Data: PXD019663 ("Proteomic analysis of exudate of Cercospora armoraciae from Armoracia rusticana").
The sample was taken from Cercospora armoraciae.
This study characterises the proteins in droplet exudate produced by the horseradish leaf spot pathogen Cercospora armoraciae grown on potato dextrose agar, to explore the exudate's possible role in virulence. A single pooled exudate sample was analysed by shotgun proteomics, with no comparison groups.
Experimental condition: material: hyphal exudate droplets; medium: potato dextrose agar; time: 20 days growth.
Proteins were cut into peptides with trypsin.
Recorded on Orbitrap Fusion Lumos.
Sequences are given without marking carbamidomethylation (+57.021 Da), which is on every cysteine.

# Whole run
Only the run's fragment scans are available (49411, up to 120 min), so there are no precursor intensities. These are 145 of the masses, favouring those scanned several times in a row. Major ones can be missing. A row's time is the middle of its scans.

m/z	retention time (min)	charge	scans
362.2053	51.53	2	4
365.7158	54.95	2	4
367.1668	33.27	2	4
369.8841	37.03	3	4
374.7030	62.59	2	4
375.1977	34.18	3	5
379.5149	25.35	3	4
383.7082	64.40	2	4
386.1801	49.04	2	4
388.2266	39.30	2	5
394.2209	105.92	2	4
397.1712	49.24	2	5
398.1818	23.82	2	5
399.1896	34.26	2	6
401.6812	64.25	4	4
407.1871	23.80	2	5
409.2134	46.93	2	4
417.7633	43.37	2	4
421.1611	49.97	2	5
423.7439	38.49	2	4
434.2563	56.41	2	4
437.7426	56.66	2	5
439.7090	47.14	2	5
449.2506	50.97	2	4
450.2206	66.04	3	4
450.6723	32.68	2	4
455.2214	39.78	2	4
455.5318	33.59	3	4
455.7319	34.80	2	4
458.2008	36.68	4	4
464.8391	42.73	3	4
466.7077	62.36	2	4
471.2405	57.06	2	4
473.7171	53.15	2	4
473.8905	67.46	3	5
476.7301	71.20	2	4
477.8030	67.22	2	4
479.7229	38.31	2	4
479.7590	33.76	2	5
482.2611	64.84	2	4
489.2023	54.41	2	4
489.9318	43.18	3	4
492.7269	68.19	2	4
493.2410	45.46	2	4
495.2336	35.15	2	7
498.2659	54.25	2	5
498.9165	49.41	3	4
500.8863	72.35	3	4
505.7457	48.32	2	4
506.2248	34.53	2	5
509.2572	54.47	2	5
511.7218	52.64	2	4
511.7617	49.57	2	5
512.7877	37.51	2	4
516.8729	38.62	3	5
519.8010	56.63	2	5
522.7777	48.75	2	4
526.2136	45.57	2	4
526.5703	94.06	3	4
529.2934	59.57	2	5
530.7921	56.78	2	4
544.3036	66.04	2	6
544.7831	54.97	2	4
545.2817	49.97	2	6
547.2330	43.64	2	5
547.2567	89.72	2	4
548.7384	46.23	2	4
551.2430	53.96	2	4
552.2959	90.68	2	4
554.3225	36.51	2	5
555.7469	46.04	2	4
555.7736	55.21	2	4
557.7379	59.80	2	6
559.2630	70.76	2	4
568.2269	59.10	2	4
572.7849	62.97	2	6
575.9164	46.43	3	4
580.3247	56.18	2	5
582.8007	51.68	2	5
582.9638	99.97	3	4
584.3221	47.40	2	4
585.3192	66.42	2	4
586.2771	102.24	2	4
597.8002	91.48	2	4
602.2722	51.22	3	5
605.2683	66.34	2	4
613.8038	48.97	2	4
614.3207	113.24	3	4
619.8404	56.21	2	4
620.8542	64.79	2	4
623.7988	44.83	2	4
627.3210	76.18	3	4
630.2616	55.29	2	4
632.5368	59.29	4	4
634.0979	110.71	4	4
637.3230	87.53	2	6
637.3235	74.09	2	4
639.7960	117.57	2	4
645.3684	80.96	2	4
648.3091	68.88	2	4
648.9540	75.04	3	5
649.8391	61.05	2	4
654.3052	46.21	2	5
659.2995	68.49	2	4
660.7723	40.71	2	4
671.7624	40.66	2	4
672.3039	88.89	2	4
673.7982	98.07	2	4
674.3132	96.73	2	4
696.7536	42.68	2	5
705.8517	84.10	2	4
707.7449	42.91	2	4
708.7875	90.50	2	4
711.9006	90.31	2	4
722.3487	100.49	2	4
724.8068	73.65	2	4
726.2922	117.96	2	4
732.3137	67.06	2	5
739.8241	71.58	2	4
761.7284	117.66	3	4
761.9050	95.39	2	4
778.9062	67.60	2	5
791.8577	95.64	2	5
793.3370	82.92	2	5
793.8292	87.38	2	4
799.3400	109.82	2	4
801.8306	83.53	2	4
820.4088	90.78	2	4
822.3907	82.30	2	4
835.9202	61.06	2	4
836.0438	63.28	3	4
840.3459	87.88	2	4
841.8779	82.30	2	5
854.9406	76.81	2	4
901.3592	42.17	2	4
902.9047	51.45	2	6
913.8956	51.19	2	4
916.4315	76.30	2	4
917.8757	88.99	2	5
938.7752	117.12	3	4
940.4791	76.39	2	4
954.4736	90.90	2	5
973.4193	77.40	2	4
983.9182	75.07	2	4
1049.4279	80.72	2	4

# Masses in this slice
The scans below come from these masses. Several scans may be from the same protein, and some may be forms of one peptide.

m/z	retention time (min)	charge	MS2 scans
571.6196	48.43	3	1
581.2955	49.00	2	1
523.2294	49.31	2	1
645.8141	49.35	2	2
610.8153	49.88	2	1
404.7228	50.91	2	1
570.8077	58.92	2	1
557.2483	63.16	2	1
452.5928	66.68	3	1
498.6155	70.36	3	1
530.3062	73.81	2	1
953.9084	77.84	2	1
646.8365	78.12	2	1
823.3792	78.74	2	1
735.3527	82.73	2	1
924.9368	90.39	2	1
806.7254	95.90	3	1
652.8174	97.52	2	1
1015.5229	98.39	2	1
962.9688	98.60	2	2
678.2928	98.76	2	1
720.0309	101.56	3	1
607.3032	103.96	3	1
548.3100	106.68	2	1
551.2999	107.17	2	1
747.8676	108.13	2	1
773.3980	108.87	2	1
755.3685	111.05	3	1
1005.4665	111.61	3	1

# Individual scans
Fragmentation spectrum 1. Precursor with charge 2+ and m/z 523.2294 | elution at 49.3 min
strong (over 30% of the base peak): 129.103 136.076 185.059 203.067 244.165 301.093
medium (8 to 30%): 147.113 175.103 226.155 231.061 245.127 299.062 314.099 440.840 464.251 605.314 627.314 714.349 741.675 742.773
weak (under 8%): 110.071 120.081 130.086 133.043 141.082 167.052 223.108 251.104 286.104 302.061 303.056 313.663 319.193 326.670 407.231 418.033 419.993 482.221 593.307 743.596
Putative peptide: DDTSYGYPK (prob. 0.99)
Fragment assignments: 147.11 [y1]; 244.17 [y2]; 407.23 [y3]; 464.25 [y4]; 627.31 [y5]; 714.35 [y6]; 231.06 [b2]; 129.10 [y1-H2O]; 130.09 [y1-NH3]; 226.16 [y2-H2O]; 314.10 [b3-H2O]; 203.07 [a2]; 223.11 [SY-CO internal]; 251.10 [SY internal]; 136.08 [immonium Y]

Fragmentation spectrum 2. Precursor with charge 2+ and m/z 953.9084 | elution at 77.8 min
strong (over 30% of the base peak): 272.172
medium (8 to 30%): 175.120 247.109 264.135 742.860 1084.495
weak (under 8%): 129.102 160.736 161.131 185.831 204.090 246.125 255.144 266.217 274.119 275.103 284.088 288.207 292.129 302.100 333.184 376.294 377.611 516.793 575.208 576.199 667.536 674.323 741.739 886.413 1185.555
Putative peptide: QYEGDETPTPDTWDPR (prob. 0.90)
Fragment assignments: 175.12 [y1]; 272.17 [y2]; 674.32 [y5]; 886.41 [y7]; 1084.50 [y9]; 1185.56 [y10]; 292.13 [b2]; 255.14 [y2-NH3]; 274.12 [b2-H2O]; 275.10 [b2-NH3]; 575.21 [b5-H2O]; 576.20 [b5-NH3]; 264.14 [a2]; 284.09 [EGD-H2O internal]; 302.10 [EGD internal]

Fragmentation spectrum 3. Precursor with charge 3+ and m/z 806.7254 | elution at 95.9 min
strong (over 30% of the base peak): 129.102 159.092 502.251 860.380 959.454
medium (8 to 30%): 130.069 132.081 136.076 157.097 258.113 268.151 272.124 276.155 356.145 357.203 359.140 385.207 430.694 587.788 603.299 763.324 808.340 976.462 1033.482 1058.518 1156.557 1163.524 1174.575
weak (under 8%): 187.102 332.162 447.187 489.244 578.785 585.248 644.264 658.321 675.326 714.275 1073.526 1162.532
Putative peptide: GVDLKPYADNTWVVPCTPEEK (prob. 0.99)
Fragment assignments: 276.16 [y2]; 502.25 [y4]; 603.30 [y5]; 763.32 [y6]; 860.38 [y7]; 430.69 [y7 2+]; 959.45 [y8]; 1058.52 [y9]; 157.10 [b2]; 272.12 [b3]; 385.21 [b4]; 1073.53 [b10]; 1174.58 [b11]; 587.79 [b11 2+]; 130.07 [y2-NH3 2+]; 1156.56 [b11-H2O]; 578.79 [b11-H2O 2+]; 129.10 [a2]; 332.16 [PYA internal]; 356.15 [PEE internal]; 359.14 [PCT internal]; 447.19 [PYAD internal]; 714.28 [PCTPEE internal]; 136.08 [immonium Y]; 159.09 [immonium W]

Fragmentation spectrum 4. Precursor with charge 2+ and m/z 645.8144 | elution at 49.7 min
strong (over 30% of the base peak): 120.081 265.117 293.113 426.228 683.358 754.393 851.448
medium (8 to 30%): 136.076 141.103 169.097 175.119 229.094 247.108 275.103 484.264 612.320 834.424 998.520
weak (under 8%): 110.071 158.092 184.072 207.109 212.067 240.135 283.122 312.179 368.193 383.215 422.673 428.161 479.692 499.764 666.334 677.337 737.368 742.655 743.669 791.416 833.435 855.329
Putative peptide: EYFPAAQTAHR (prob. 0.99)
Fragment assignments: 175.12 [y1]; 312.18 [y2]; 383.22 [y3]; 484.26 [y4]; 612.32 [y5]; 683.36 [y6]; 754.39 [y7]; 851.45 [y8]; 426.23 [y8 2+]; 998.52 [y9]; 499.76 [y9 2+]; 293.11 [b2]; 158.09 [y1-NH3]; 666.33 [y6-NH3]; 737.37 [y7-NH3]; 833.44 [y8-H2O]; 834.42 [y8-NH3]; 275.10 [b2-H2O]; 265.12 [a2]; 141.10 [PA-CO internal]; 169.10 [PA internal]; 240.14 [PAA internal]; 368.19 [PAAQ internal]; 110.07 [immonium H]; 120.08 [immonium F]; 136.08 [immonium Y]

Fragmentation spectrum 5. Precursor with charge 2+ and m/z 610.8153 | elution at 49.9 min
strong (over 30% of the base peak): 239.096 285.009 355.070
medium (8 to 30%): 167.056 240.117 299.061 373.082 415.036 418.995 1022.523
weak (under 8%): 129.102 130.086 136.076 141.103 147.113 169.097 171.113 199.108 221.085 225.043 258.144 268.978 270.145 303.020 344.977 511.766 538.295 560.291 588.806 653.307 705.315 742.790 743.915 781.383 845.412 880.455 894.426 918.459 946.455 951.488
Putative peptide: TPAAVQDLQQK + a sodium ion in place of a proton (+21.982 Da) (site open) (prob. 0.90)
Fragment assignments: 147.11 [y1]; 781.38 [y6]; 880.46 [y7]; 951.49 [y8]; 1022.52 [y9]; 511.77 [y9 2+]; 560.29 [y10 2+]; 199.11 [b2]; 270.15 [b3]; 705.32 [b7]; 946.46 [b9]; 129.10 [y1-H2O]; 130.09 [y1-NH3]; 258.14 [y2-NH3]; 171.11 [a2]; 918.46 [a9]

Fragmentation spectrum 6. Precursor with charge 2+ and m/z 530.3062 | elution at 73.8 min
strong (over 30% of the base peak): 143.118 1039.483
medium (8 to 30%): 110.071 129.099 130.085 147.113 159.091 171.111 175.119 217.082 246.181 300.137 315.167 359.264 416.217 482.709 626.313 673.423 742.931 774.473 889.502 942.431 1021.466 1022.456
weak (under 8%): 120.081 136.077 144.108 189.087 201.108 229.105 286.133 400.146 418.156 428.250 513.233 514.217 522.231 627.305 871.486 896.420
Putative peptide: GLDTSNLIVK (prob. 0.99)
Fragment assignments: 147.11 [y1]; 246.18 [y2]; 359.26 [y3]; 673.42 [y6]; 774.47 [y7]; 889.50 [y8]; 171.11 [b2]; 130.09 [y1-NH3]; 871.49 [y8-H2O]; 143.12 [a2]; 189.09 [TS internal]; 217.08 [DT internal]; 315.17 [SNL internal]; 418.16 [DTSN internal]; 428.25 [SNLI internal]

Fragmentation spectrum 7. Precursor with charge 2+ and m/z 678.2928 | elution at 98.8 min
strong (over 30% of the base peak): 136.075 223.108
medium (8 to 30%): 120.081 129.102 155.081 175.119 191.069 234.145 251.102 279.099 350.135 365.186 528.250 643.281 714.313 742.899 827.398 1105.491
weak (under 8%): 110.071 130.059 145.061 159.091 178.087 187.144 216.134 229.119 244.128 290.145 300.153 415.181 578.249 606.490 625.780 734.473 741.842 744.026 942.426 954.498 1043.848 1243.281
Putative peptide: SYYDLADYMSK (prob. 0.99)
Fragment assignments: 234.15 [y2]; 365.19 [y3]; 528.25 [y4]; 643.28 [y5]; 714.31 [y6]; 827.40 [y7]; 942.43 [y8]; 1105.49 [y9]; 251.10 [b2]; 129.10 [y1-H2O]; 216.13 [y2-H2O]; 625.78 [y10-H2O 2+]; 223.11 [a2]; 229.12 [DL internal]; 279.10 [YD internal]; 300.15 [DLA internal]; 350.14 [ADY internal]; 415.18 [DLAD internal]; 136.08 [immonium Y]

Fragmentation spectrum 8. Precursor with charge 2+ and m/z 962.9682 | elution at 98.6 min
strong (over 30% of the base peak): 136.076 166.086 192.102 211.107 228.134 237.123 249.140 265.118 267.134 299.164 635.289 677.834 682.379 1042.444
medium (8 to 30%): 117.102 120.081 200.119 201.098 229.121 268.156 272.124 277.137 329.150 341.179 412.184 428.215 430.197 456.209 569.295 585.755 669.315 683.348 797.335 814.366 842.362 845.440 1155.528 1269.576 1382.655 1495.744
Putative peptide: VQAEASNNPDKDLIYTF (prob. 0.99)
Fragment assignments: 166.09 [y1]; 267.13 [y2]; 430.20 [y3]; 228.13 [b2]; 428.22 [b4]; 814.37 [b8]; 1269.58 [b12]; 635.29 [b12 2+]; 1382.66 [b13]; 1495.74 [b14]; 412.18 [y3-H2O]; 211.11 [b2-NH3]; 229.12 [DL internal]; 237.12 [YT-CO internal]; 265.12 [YT internal]; 272.12 [AEA internal]; 456.21 [PDKD internal]; 569.30 [PDKDL internal]; 682.38 [PDKDLI internal]; 120.08 [immonium F]; 136.08 [immonium Y]

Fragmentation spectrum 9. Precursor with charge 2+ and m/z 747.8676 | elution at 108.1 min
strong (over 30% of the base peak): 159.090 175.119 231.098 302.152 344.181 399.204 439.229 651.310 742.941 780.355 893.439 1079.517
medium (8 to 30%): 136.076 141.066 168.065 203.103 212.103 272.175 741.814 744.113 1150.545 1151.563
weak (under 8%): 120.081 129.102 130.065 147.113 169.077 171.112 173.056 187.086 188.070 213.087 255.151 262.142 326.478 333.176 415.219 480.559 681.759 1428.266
Putative peptide: TELAWIEPDTYR at M+1 (prob. 0.55) or TELAWLEPDTYR at M+1 (prob. 0.45)
Fragment assignments under the best match: 175.12 [y1]; 439.23 [y3]; 651.31 [y5]; 780.36 [y6]; 893.44 [y7]; 1079.52 [y8]; 1150.55 [y9]; 231.10 [b2]; 344.18 [b3]; 415.22 [b4]; 213.09 [b2-H2O]; 203.10 [a2]; 136.08 [immonium Y]; 159.09 [immonium W]

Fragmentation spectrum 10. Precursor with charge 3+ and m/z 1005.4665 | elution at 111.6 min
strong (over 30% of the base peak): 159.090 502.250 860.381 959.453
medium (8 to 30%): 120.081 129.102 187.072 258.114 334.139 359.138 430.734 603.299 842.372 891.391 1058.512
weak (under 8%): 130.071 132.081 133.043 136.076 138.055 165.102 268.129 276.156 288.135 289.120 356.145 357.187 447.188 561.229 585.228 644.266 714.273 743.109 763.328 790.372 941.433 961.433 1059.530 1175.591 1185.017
Putative peptide: DAFCTGVDLKPYADNTWVVPCTPEEK at M+2 (prob. 0.90)
Fragment assignments: 276.16 [y2]; 502.25 [y4]; 603.30 [y5]; 763.33 [y6]; 860.38 [y7]; 959.45 [y8]; 1058.51 [y9]; 187.07 [b2]; 334.14 [b3]; 129.10 [y1-H2O]; 842.37 [y7-H2O]; 941.43 [y8-H2O]; 288.14 [TW internal]; 356.15 [PEE internal]; 359.14 [PCT internal]; 447.19 [PYAD internal]; 561.23 [PYADN internal]; 714.27 [PCTPEE internal]; 120.08 [immonium F]; 133.04 [immonium C(cam)]; 136.08 [immonium Y]; 159.09 [immonium W]

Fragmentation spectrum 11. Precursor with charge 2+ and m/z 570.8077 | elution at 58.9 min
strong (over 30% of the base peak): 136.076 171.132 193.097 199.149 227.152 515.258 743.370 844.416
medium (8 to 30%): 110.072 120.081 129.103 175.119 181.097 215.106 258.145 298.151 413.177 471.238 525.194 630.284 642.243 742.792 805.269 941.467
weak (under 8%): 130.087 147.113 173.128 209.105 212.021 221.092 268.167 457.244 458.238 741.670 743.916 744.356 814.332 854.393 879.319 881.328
Putative peptide: VVPTLDGPGER at M+1 (prob. 0.99)
Fragment assignments: 175.12 [y1]; 458.24 [y4]; 515.26 [y5]; 630.28 [y6]; 743.37 [y7]; 844.42 [y8]; 941.47 [y9]; 471.24 [y9 2+]

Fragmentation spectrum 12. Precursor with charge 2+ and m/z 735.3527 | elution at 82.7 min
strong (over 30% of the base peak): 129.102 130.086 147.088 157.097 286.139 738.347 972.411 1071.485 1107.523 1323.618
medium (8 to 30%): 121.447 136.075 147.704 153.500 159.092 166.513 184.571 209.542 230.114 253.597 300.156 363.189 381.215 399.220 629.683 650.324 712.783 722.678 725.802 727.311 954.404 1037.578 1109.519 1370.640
Putative peptide: VGELVEETLDTDK with a sodium ion in place of a proton (+21.982 Da) (unlocalised) (prob. 0.90)
Fragment assignments: 363.19 [y3]; 972.41 [y8]; 1071.49 [y9]; 1370.64 [y12]; 157.10 [b2]; 286.14 [b3]; 399.22 [b4]; 1107.52 [b10]; 1323.62 [b12]; 130.09 [y1-NH3]; 954.40 [y8-H2O]; 381.22 [b4-H2O]; 129.10 [a2]; 300.16 [GEL internal]

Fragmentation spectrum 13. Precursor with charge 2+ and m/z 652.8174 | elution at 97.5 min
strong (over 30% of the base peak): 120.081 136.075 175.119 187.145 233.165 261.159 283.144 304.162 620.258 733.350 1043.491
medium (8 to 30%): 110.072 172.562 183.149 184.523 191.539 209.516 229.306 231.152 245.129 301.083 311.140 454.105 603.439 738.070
Putative peptide: IFYFISGGDER at M+1 (prob. 0.90)
Fragment assignments: 175.12 [y1]; 304.16 [y2]; 620.26 [y6]; 733.35 [y7]; 1043.49 [y9]; 261.16 [b2]; 233.17 [a2]; 283.14 [FY-CO internal]; 311.14 [FY internal]; 120.08 [immonium F]; 136.08 [immonium Y]

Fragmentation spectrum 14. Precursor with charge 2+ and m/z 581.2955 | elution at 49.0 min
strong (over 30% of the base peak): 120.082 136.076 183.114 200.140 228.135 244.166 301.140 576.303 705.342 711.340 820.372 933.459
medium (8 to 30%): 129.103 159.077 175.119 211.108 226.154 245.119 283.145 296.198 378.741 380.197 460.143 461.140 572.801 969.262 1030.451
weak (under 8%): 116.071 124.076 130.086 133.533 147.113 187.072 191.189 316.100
Putative peptide: INLDESGSTPK at M+1 (prob. 0.99)
Fragment assignments: 147.11 [y1]; 244.17 [y2]; 576.30 [y6]; 705.34 [y7]; 820.37 [y8]; 933.46 [y9]; 228.14 [b2]; 129.10 [y1-H2O]; 130.09 [y1-NH3]; 226.15 [y2-H2O]; 211.11 [b2-NH3]; 711.34 [b7-H2O]; 200.14 [a2]

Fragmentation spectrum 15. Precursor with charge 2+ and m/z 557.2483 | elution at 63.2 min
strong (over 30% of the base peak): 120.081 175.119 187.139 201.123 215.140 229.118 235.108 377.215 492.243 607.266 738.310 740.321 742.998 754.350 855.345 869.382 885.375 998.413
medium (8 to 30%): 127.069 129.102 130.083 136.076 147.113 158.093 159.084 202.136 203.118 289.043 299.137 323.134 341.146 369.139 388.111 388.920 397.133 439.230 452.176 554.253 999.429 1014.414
Putative peptide: VEFMDDTTR (prob. 0.99)
Fragment assignments: 175.12 [y1]; 377.22 [y3]; 492.24 [y4]; 607.27 [y5]; 738.31 [y6]; 885.38 [y7]; 1014.41 [y8]; 229.12 [b2]; 158.09 [y1-NH3]; 201.12 [a2]; 120.08 [immonium F]

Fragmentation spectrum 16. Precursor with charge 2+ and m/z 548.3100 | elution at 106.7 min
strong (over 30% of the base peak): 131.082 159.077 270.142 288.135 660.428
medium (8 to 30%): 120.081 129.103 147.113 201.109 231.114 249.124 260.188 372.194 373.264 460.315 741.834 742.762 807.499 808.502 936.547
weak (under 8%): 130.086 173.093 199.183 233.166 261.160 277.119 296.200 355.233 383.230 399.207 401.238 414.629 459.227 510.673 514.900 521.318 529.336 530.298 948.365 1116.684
Putative peptide: SAEFLSSLLK at M+1 (prob. 0.99)
Fragment assignments: 147.11 [y1]; 460.32 [y4]; 660.43 [y6]; 807.50 [y7]; 936.55 [y8]; 159.08 [b2]; 129.10 [y1-H2O]; 130.09 [y1-NH3]; 529.34 [y5-H2O]; 131.08 [a2]; 233.17 [FL-CO internal]; 249.12 [EF-CO internal]; 261.16 [FL internal]; 277.12 [EF internal]; 401.24 [LSSL internal]; 120.08 [immonium F]; 808.50 [y7 iso1]

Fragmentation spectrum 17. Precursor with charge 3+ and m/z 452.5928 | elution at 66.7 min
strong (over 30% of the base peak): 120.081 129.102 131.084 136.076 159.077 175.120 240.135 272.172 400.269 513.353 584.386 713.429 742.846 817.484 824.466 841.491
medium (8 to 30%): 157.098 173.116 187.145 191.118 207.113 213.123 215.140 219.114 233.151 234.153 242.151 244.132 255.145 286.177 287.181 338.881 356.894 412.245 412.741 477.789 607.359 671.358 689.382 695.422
Putative peptide: SAVGSLQEAIKPR (prob. 0.99)
Fragment assignments: 175.12 [y1]; 272.17 [y2]; 400.27 [y3]; 513.35 [y4]; 584.39 [y5]; 713.43 [y6]; 841.49 [y7]; 477.79 [y8 2+]; 159.08 [b2]; 255.15 [y2-NH3]; 695.42 [y6-H2O]; 824.47 [y7-NH3]; 412.25 [y7-H2O 2+]; 412.74 [y7-NH3 2+]; 240.14 [b3-H2O]; 131.08 [a2]; 129.10 [VG-CO internal]; 157.10 [VG internal]; 242.15 [LQ internal]; 244.13 [VGS internal]

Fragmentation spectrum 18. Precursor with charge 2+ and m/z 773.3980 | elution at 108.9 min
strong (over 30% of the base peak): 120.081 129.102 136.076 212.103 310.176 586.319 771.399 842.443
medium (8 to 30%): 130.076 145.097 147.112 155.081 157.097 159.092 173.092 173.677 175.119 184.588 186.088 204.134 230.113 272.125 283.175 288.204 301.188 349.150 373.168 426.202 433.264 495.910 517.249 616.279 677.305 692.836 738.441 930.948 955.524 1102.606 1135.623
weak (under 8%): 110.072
Putative peptide: ATGVDFLAGQYLYK (prob. 0.99)
Fragment assignments: 147.11 [y1]; 310.18 [y2]; 586.32 [y4]; 771.40 [y6]; 842.44 [y7]; 955.52 [y8]; 173.09 [b2]; 230.11 [b3]; 129.10 [y1-H2O]; 155.08 [b2-H2O]; 212.10 [b3-H2O]; 426.20 [b5-H2O]; 145.10 [a2]; 157.10 [GV internal]; 186.09 [GQ internal]; 272.13 [GVD internal]; 349.15 [GQY internal]; 120.08 [immonium F]; 136.08 [immonium Y]

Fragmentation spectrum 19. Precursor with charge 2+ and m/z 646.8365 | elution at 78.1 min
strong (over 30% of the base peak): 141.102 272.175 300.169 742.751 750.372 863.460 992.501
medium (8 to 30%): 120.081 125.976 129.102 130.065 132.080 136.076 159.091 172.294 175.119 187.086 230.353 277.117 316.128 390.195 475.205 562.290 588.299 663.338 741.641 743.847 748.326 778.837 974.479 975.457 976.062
Putative peptide: LWELSTGQTTR at M+1 (prob. 0.99)
Fragment assignments: 175.12 [y1]; 562.29 [y5]; 663.34 [y6]; 750.37 [y7]; 863.46 [y8]; 992.50 [y9]; 300.17 [b2]; 974.48 [y9-H2O]; 975.46 [y9-NH3]; 272.18 [a2]; 316.13 [WE internal]; 159.09 [immonium W]

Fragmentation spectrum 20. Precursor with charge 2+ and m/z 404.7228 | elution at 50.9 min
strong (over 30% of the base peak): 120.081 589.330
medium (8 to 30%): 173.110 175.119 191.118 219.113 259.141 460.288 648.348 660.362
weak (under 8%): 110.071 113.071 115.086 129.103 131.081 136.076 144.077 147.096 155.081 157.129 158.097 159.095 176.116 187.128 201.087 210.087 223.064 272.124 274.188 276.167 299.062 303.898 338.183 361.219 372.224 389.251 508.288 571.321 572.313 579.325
Putative peptide: FAEALTR at M+1 (prob. 0.99)
Fragment assignments: 175.12 [y1]; 276.17 [y2]; 389.25 [y3]; 460.29 [y4]; 589.33 [y5]; 660.36 [y6]; 219.11 [b2]; 259.14 [y2-NH3]; 372.22 [y3-NH3]; 571.32 [y5-H2O]; 191.12 [a2]; 201.09 [AE internal]; 272.12 [AEA internal]; 120.08 [immonium F]

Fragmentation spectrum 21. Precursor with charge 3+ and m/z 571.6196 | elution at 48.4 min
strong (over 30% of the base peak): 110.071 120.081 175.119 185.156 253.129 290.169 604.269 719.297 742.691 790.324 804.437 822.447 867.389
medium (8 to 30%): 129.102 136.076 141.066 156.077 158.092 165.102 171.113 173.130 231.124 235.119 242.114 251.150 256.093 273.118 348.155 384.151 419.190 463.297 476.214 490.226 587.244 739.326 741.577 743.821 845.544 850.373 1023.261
Putative peptide: LVLHSQSGVADNAEDR at M+2 (prob. 0.99)
Fragment assignments: 175.12 [y1]; 419.19 [y3]; 490.23 [y4]; 604.27 [y5]; 719.30 [y6]; 822.45 [b8]; 158.09 [y1-NH3]; 273.12 [y2-NH3]; 587.24 [y5-NH3]; 804.44 [b8-H2O]; 171.11 [VA internal]; 251.15 [LH internal]; 110.07 [immonium H]

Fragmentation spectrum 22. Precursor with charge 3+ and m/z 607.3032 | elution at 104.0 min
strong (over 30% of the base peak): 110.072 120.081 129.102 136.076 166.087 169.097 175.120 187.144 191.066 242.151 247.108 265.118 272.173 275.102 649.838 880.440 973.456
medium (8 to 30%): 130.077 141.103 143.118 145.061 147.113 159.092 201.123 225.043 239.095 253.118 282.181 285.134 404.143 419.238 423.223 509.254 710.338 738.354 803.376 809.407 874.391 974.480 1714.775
Putative peptide: EYEVPALHAVASEFEK at M+1 (prob. 0.90)
Fragment assignments: 147.11 [y1]; 423.22 [y3]; 710.34 [y6]; 809.41 [y7]; 880.44 [y8]; 509.25 [y9 2+]; 649.84 [y12 2+]; 129.10 [y1-H2O]; 275.10 [b2-H2O]; 404.14 [b3-H2O]; 265.12 [a2]; 242.15 [AVA internal]; 282.18 [PAL internal]; 419.24 [PALH internal]; 110.07 [immonium H]; 120.08 [immonium F]; 136.08 [immonium Y]

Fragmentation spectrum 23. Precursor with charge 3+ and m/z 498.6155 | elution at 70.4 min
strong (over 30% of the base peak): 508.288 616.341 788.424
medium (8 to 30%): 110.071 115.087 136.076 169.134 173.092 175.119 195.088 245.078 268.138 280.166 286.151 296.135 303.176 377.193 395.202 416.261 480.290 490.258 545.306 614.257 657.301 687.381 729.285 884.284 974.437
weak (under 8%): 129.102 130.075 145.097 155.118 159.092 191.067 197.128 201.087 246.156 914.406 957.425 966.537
Putative peptide: HGTVIPVTAAELQR at M+2 (prob. 0.99)
Fragment assignments: 175.12 [y1]; 303.18 [y2]; 416.26 [y3]; 545.31 [y4]; 616.34 [y5]; 687.38 [y6]; 788.42 [y7]; 195.09 [b2]; 296.14 [b3]; 395.20 [b4]; 508.29 [b5]; 286.15 [y2-NH3]; 966.54 [y9-H2O]; 377.19 [b4-H2O]; 268.14 [a3]; 480.29 [a5]; 145.10 [TA-CO internal]; 169.13 [PV-CO internal]; 173.09 [TA internal]; 197.13 [PV internal]; 201.09 [AE internal]; 110.07 [immonium H]

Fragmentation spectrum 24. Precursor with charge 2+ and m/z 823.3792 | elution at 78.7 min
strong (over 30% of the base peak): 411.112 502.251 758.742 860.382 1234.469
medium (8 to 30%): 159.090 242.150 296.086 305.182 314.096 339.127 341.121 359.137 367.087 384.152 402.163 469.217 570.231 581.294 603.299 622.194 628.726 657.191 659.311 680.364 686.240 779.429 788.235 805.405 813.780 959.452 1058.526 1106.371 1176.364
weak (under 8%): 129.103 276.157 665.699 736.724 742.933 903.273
Relative to scan 3, this peptide measures about 772.41 Da lighter. Recurring here: that scan's y2, y4, y5, y7, y8 and y9. Moved by the same mass: scan 3's b11 to 402.16 (b4 here).
Putative peptide: ADNTWVVPCTPEEK (prob. 0.99)
Fragment assignments: 276.16 [y2]; 502.25 [y4]; 603.30 [y5]; 860.38 [y7]; 959.45 [y8]; 1058.53 [y9]; 402.16 [b4]; 129.10 [y1-H2O]; 384.15 [b4-H2O]; 570.23 [b5-H2O]; 359.14 [PCT internal]; 159.09 [immonium W]

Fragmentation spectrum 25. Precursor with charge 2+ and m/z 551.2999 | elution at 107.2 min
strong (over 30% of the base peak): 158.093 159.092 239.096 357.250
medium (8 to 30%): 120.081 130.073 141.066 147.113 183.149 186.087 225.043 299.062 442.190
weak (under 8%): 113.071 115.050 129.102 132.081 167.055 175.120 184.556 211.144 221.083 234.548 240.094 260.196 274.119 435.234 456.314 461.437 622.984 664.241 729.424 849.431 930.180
Putative peptide: NAWSWVPLK at M+1 (prob. 0.99)
Fragment assignments: 147.11 [y1]; 260.20 [y2]; 357.25 [y3]; 456.31 [y4]; 729.42 [y6]; 186.09 [b2]; 129.10 [y1-H2O]; 158.09 [a2]; 183.15 [PL-CO internal]; 211.14 [PL internal]; 274.12 [WS internal]; 159.09 [immonium W]

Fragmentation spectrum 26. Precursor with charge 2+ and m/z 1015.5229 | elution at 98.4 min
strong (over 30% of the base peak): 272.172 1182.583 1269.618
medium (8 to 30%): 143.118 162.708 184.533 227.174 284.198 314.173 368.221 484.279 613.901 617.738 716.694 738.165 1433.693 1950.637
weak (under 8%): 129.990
Putative peptide: GIIIEAYSPLGNNQTGEPR at M+1 (prob. 0.60) or anything else (prob. 0.40)
Fragment assignments: 272.17 [y2]; 1182.58 [y11]; 1269.62 [y12]; 284.20 [b3]; 143.12 [a2]; 227.17 [II internal]; 314.17 [IEA internal]

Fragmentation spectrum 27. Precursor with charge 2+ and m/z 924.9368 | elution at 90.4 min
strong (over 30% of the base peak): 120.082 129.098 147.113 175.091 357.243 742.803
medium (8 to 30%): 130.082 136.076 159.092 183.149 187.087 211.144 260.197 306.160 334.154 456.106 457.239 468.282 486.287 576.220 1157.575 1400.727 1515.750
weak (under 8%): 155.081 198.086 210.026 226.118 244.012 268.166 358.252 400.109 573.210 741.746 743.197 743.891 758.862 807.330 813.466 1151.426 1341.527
Putative peptide: FWDDKDNDDIVEPLK (prob. 0.99)
Fragment assignments: 147.11 [y1]; 260.20 [y2]; 357.24 [y3]; 486.29 [y4]; 813.47 [y7]; 1157.58 [y10]; 334.15 [b2]; 807.33 [b6]; 1151.43 [b9]; 576.22 [b9 2+]; 468.28 [y4-H2O]; 306.16 [a2]; 183.15 [PL-CO internal]; 211.14 [PL internal]; 120.08 [immonium F]; 159.09 [immonium W]

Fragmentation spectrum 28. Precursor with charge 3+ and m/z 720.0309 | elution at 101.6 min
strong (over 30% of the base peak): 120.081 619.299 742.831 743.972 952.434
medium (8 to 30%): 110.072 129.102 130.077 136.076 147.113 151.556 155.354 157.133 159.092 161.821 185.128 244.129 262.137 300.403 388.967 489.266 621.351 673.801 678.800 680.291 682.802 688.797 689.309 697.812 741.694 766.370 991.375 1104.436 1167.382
Putative peptide: LALHWINENIDAFGGDKDK at M+2 (prob. 0.90)
Fragment assignments: 147.11 [y1]; 262.14 [y2]; 619.30 [y6]; 766.37 [y7]; 952.43 [y9]; 185.13 [b2]; 621.35 [b5]; 489.27 [b8 2+]; 129.10 [y1-H2O]; 244.13 [y2-H2O]; 157.13 [a2]; 110.07 [immonium H]; 120.08 [immonium F]; 159.09 [immonium W]

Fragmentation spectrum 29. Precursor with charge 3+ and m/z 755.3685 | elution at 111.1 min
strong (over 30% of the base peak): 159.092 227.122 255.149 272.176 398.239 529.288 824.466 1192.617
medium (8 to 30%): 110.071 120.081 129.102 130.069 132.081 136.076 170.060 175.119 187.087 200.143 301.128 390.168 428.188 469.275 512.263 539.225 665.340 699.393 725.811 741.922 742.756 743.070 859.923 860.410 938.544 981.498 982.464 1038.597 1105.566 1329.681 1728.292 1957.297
Putative peptide: WIGSTPEYHSGTTFGLPWAR at M+1 (prob. 0.90)
Fragment assignments: 175.12 [y1]; 529.29 [y4]; 699.39 [y6]; 1105.57 [y10]; 1192.62 [y11]; 1329.68 [y12]; 665.34 [y12 2+]; 859.92 [y15 2+]; 982.46 [y18 2+]; 512.26 [y4-NH3]; 272.18 [a2]; 301.13 [YH internal]; 390.17 [PEY internal]; 110.07 [immonium H]; 120.08 [immonium F]; 136.08 [immonium Y]; 159.09 [immonium W]

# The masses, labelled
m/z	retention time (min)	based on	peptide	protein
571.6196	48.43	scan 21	LVLHSQSGVADNAEDR at M+2	Tat pathway signal sequence domain protein (A0A9P3CTR1)
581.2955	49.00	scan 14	INLDESGSTPK at M+1	Glucose-methanol-choline oxidoreductase N-terminal domain-containing protein (A0A9P3FEB7)
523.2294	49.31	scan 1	DDTSYGYPK	Guanine nucleotide-binding protein subunit beta-like protein (A0A9P3CGT6)
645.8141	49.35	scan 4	EYFPAAQTAHR	a variant or close relative of Peptidase M3A/M3B catalytic domain-containing protein (A0A9P3CU54)
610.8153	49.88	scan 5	TPAAVQDLQQK with a sodium ion in place of a proton (+21.982 Da) (unlocalised)	Peptidase M3A/M3B catalytic domain-containing protein (A0A9P3CU54)
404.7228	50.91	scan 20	FAEALTR at M+1	Tat pathway signal sequence domain protein (A0A9P3CTR1)
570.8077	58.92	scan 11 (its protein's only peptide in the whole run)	VVPTLDGPGER at M+1	Endo-1,5-alpha-L-arabinanase A (A0A2G5H8F8) (rests on one peptide)
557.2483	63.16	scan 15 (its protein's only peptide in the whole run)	VEFMDDTTR	40S ribosomal protein S28 (A0A9P3L128) (rests on one peptide)
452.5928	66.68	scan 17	SAVGSLQEAIKPR	S-methyl-5'-thioadenosine phosphorylase (A0A9P3FEL9)
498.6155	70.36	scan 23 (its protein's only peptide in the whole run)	HGTVIPVTAAELQR at M+2	Endo-1,5-alpha-L-arabinanase A (A0A2G5H8F8) (rests on one peptide)
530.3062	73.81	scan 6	GLDTSNLIVK	RPL17
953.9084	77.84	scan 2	QYEGDETPTPDTWDPR	Tat pathway signal sequence domain protein (A0A9P3CTR1)
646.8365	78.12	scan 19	LWELSTGQTTR at M+1	Guanine nucleotide-binding protein subunit beta-like protein (A0A9P3CGT6)
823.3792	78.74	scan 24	ADNTWVVPCTPEEK	Uncharacterized protein (A0A9P3CSV3)
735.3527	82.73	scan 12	VGELVEETLDTDK with a sodium ion in place of a proton (+21.982 Da); the site is not settled	Tat pathway signal sequence domain protein (A0A9P3CTR1) (or a close relative)
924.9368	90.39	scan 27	FWDDKDNDDIVEPLK	Uncharacterized protein (A0A9P3CSV3)
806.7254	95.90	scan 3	GVDLKPYADNTWVVPCTPEEK	Uncharacterized protein (A0A9P3CSV3)
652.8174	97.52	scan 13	IFYFISGGDER at M+1	Tat pathway signal sequence domain protein (A0A9P3CTR1)
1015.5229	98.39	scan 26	GIIIEAYSPLGNNQTGEPR at M+1 (uncertain)	NADP-dependent oxidoreductase domain-containing protein (A0A9P3CJU8), if the peptide is right
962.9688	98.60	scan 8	VQAEASNNPDKDLIYTF	Uncharacterized protein (A0A9P3CSV3)
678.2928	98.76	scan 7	SYYDLADYMSK	Carboxylic ester hydrolase (A0A9P3CPX4)
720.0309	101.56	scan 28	LALHWINENIDAFGGDKDK at M+2	Carboxylic ester hydrolase (A0A9P3CPX4)
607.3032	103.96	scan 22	EYEVPALHAVASEFEK at M+1	Glucose-methanol-choline oxidoreductase N-terminal domain-containing protein (A0A9P3FEB7)
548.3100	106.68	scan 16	SAEFLSSLLK at M+1	RPL17
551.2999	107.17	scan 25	NAWSWVPLK at M+1	Glucose-methanol-choline oxidoreductase N-terminal domain-containing protein (A0A9P3FEB7)
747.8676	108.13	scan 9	TELAWIEPDTYR at M+1 (I or L uncertain)	Carboxylic ester hydrolase (A0A9P3CPX4)
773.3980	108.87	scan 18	ATGVDFLAGQYLYK	Glucose-methanol-choline oxidoreductase N-terminal domain-containing protein (A0A9P3FEB7)
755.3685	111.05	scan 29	WIGSTPEYHSGTTFGLPWAR at M+1	Tat pathway signal sequence domain protein (A0A9P3CTR1)
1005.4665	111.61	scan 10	DAFCTGVDLKPYADNTWVVPCTPEEK at M+2	Uncharacterized protein (A0A9P3CSV3)

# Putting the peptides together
- Scans 1 and 19: 2 peptides of Guanine nucleotide-binding protein subunit beta-like protein (CKM354_000573100, A0A9P3CGT6, Cercospora kikuchii). These scans cover residues 48-56 and 89-99 of its 316 residues.
- Scans 2, 12, 13, 20, 21 and 29: 6 peptides of Tat pathway signal sequence domain protein (CKM354_001052800, A0A9P3CTR1, Cercospora kikuchii). These scans cover residues 39-58, 168-183, 315-330, 608-614 and 656-679 of its 925 residues. 1 of the peptides could also come from a close relative.
- Scans 3, 8, 10, 24 and 27: 5 peptides of Uncharacterized protein (CKM354_001108100, A0A9P3CSV3, Cercospora kikuchii). These scans cover residues 66-106 and 135-151 of its 182 residues.
- Scans 4 and 5: 2 peptides of Peptidase M3A/M3B catalytic domain-containing protein (CKM354_000894200, A0A9P3CU54, Cercospora kikuchii) or of its close relatives.
- Scans 6 and 16: 2 peptides of 60S ribosomal protein L17 (RPL17, A0ABZ0NIV1, Cercospora beticola). These scans cover residues 87-96 and 106-115 of its 187 residues.
- Scans 7, 9 and 28: 3 peptides of Carboxylic ester hydrolase (CKM354_000855300, A0A9P3CPX4, Cercospora kikuchii). These scans cover residues 197-215, 495-505 and 546-557 of its 573 residues.
- Scans 11 and 23: 2 peptides of Endo-1,5-alpha-L-arabinanase A (CB0940_06992, A0A2G5H8F8, Cercospora beticola). These scans cover residues 328-341 and 645-655 of its 660 residues.
- Scans 14, 18, 22 and 25: 4 peptides of Glucose-methanol-choline oxidoreductase N-terminal domain-containing protein (CKM354_000274700, A0A9P3FEB7, Cercospora kikuchii). These scans cover residues 83-98, 326-350 and 511-519 of its 672 residues.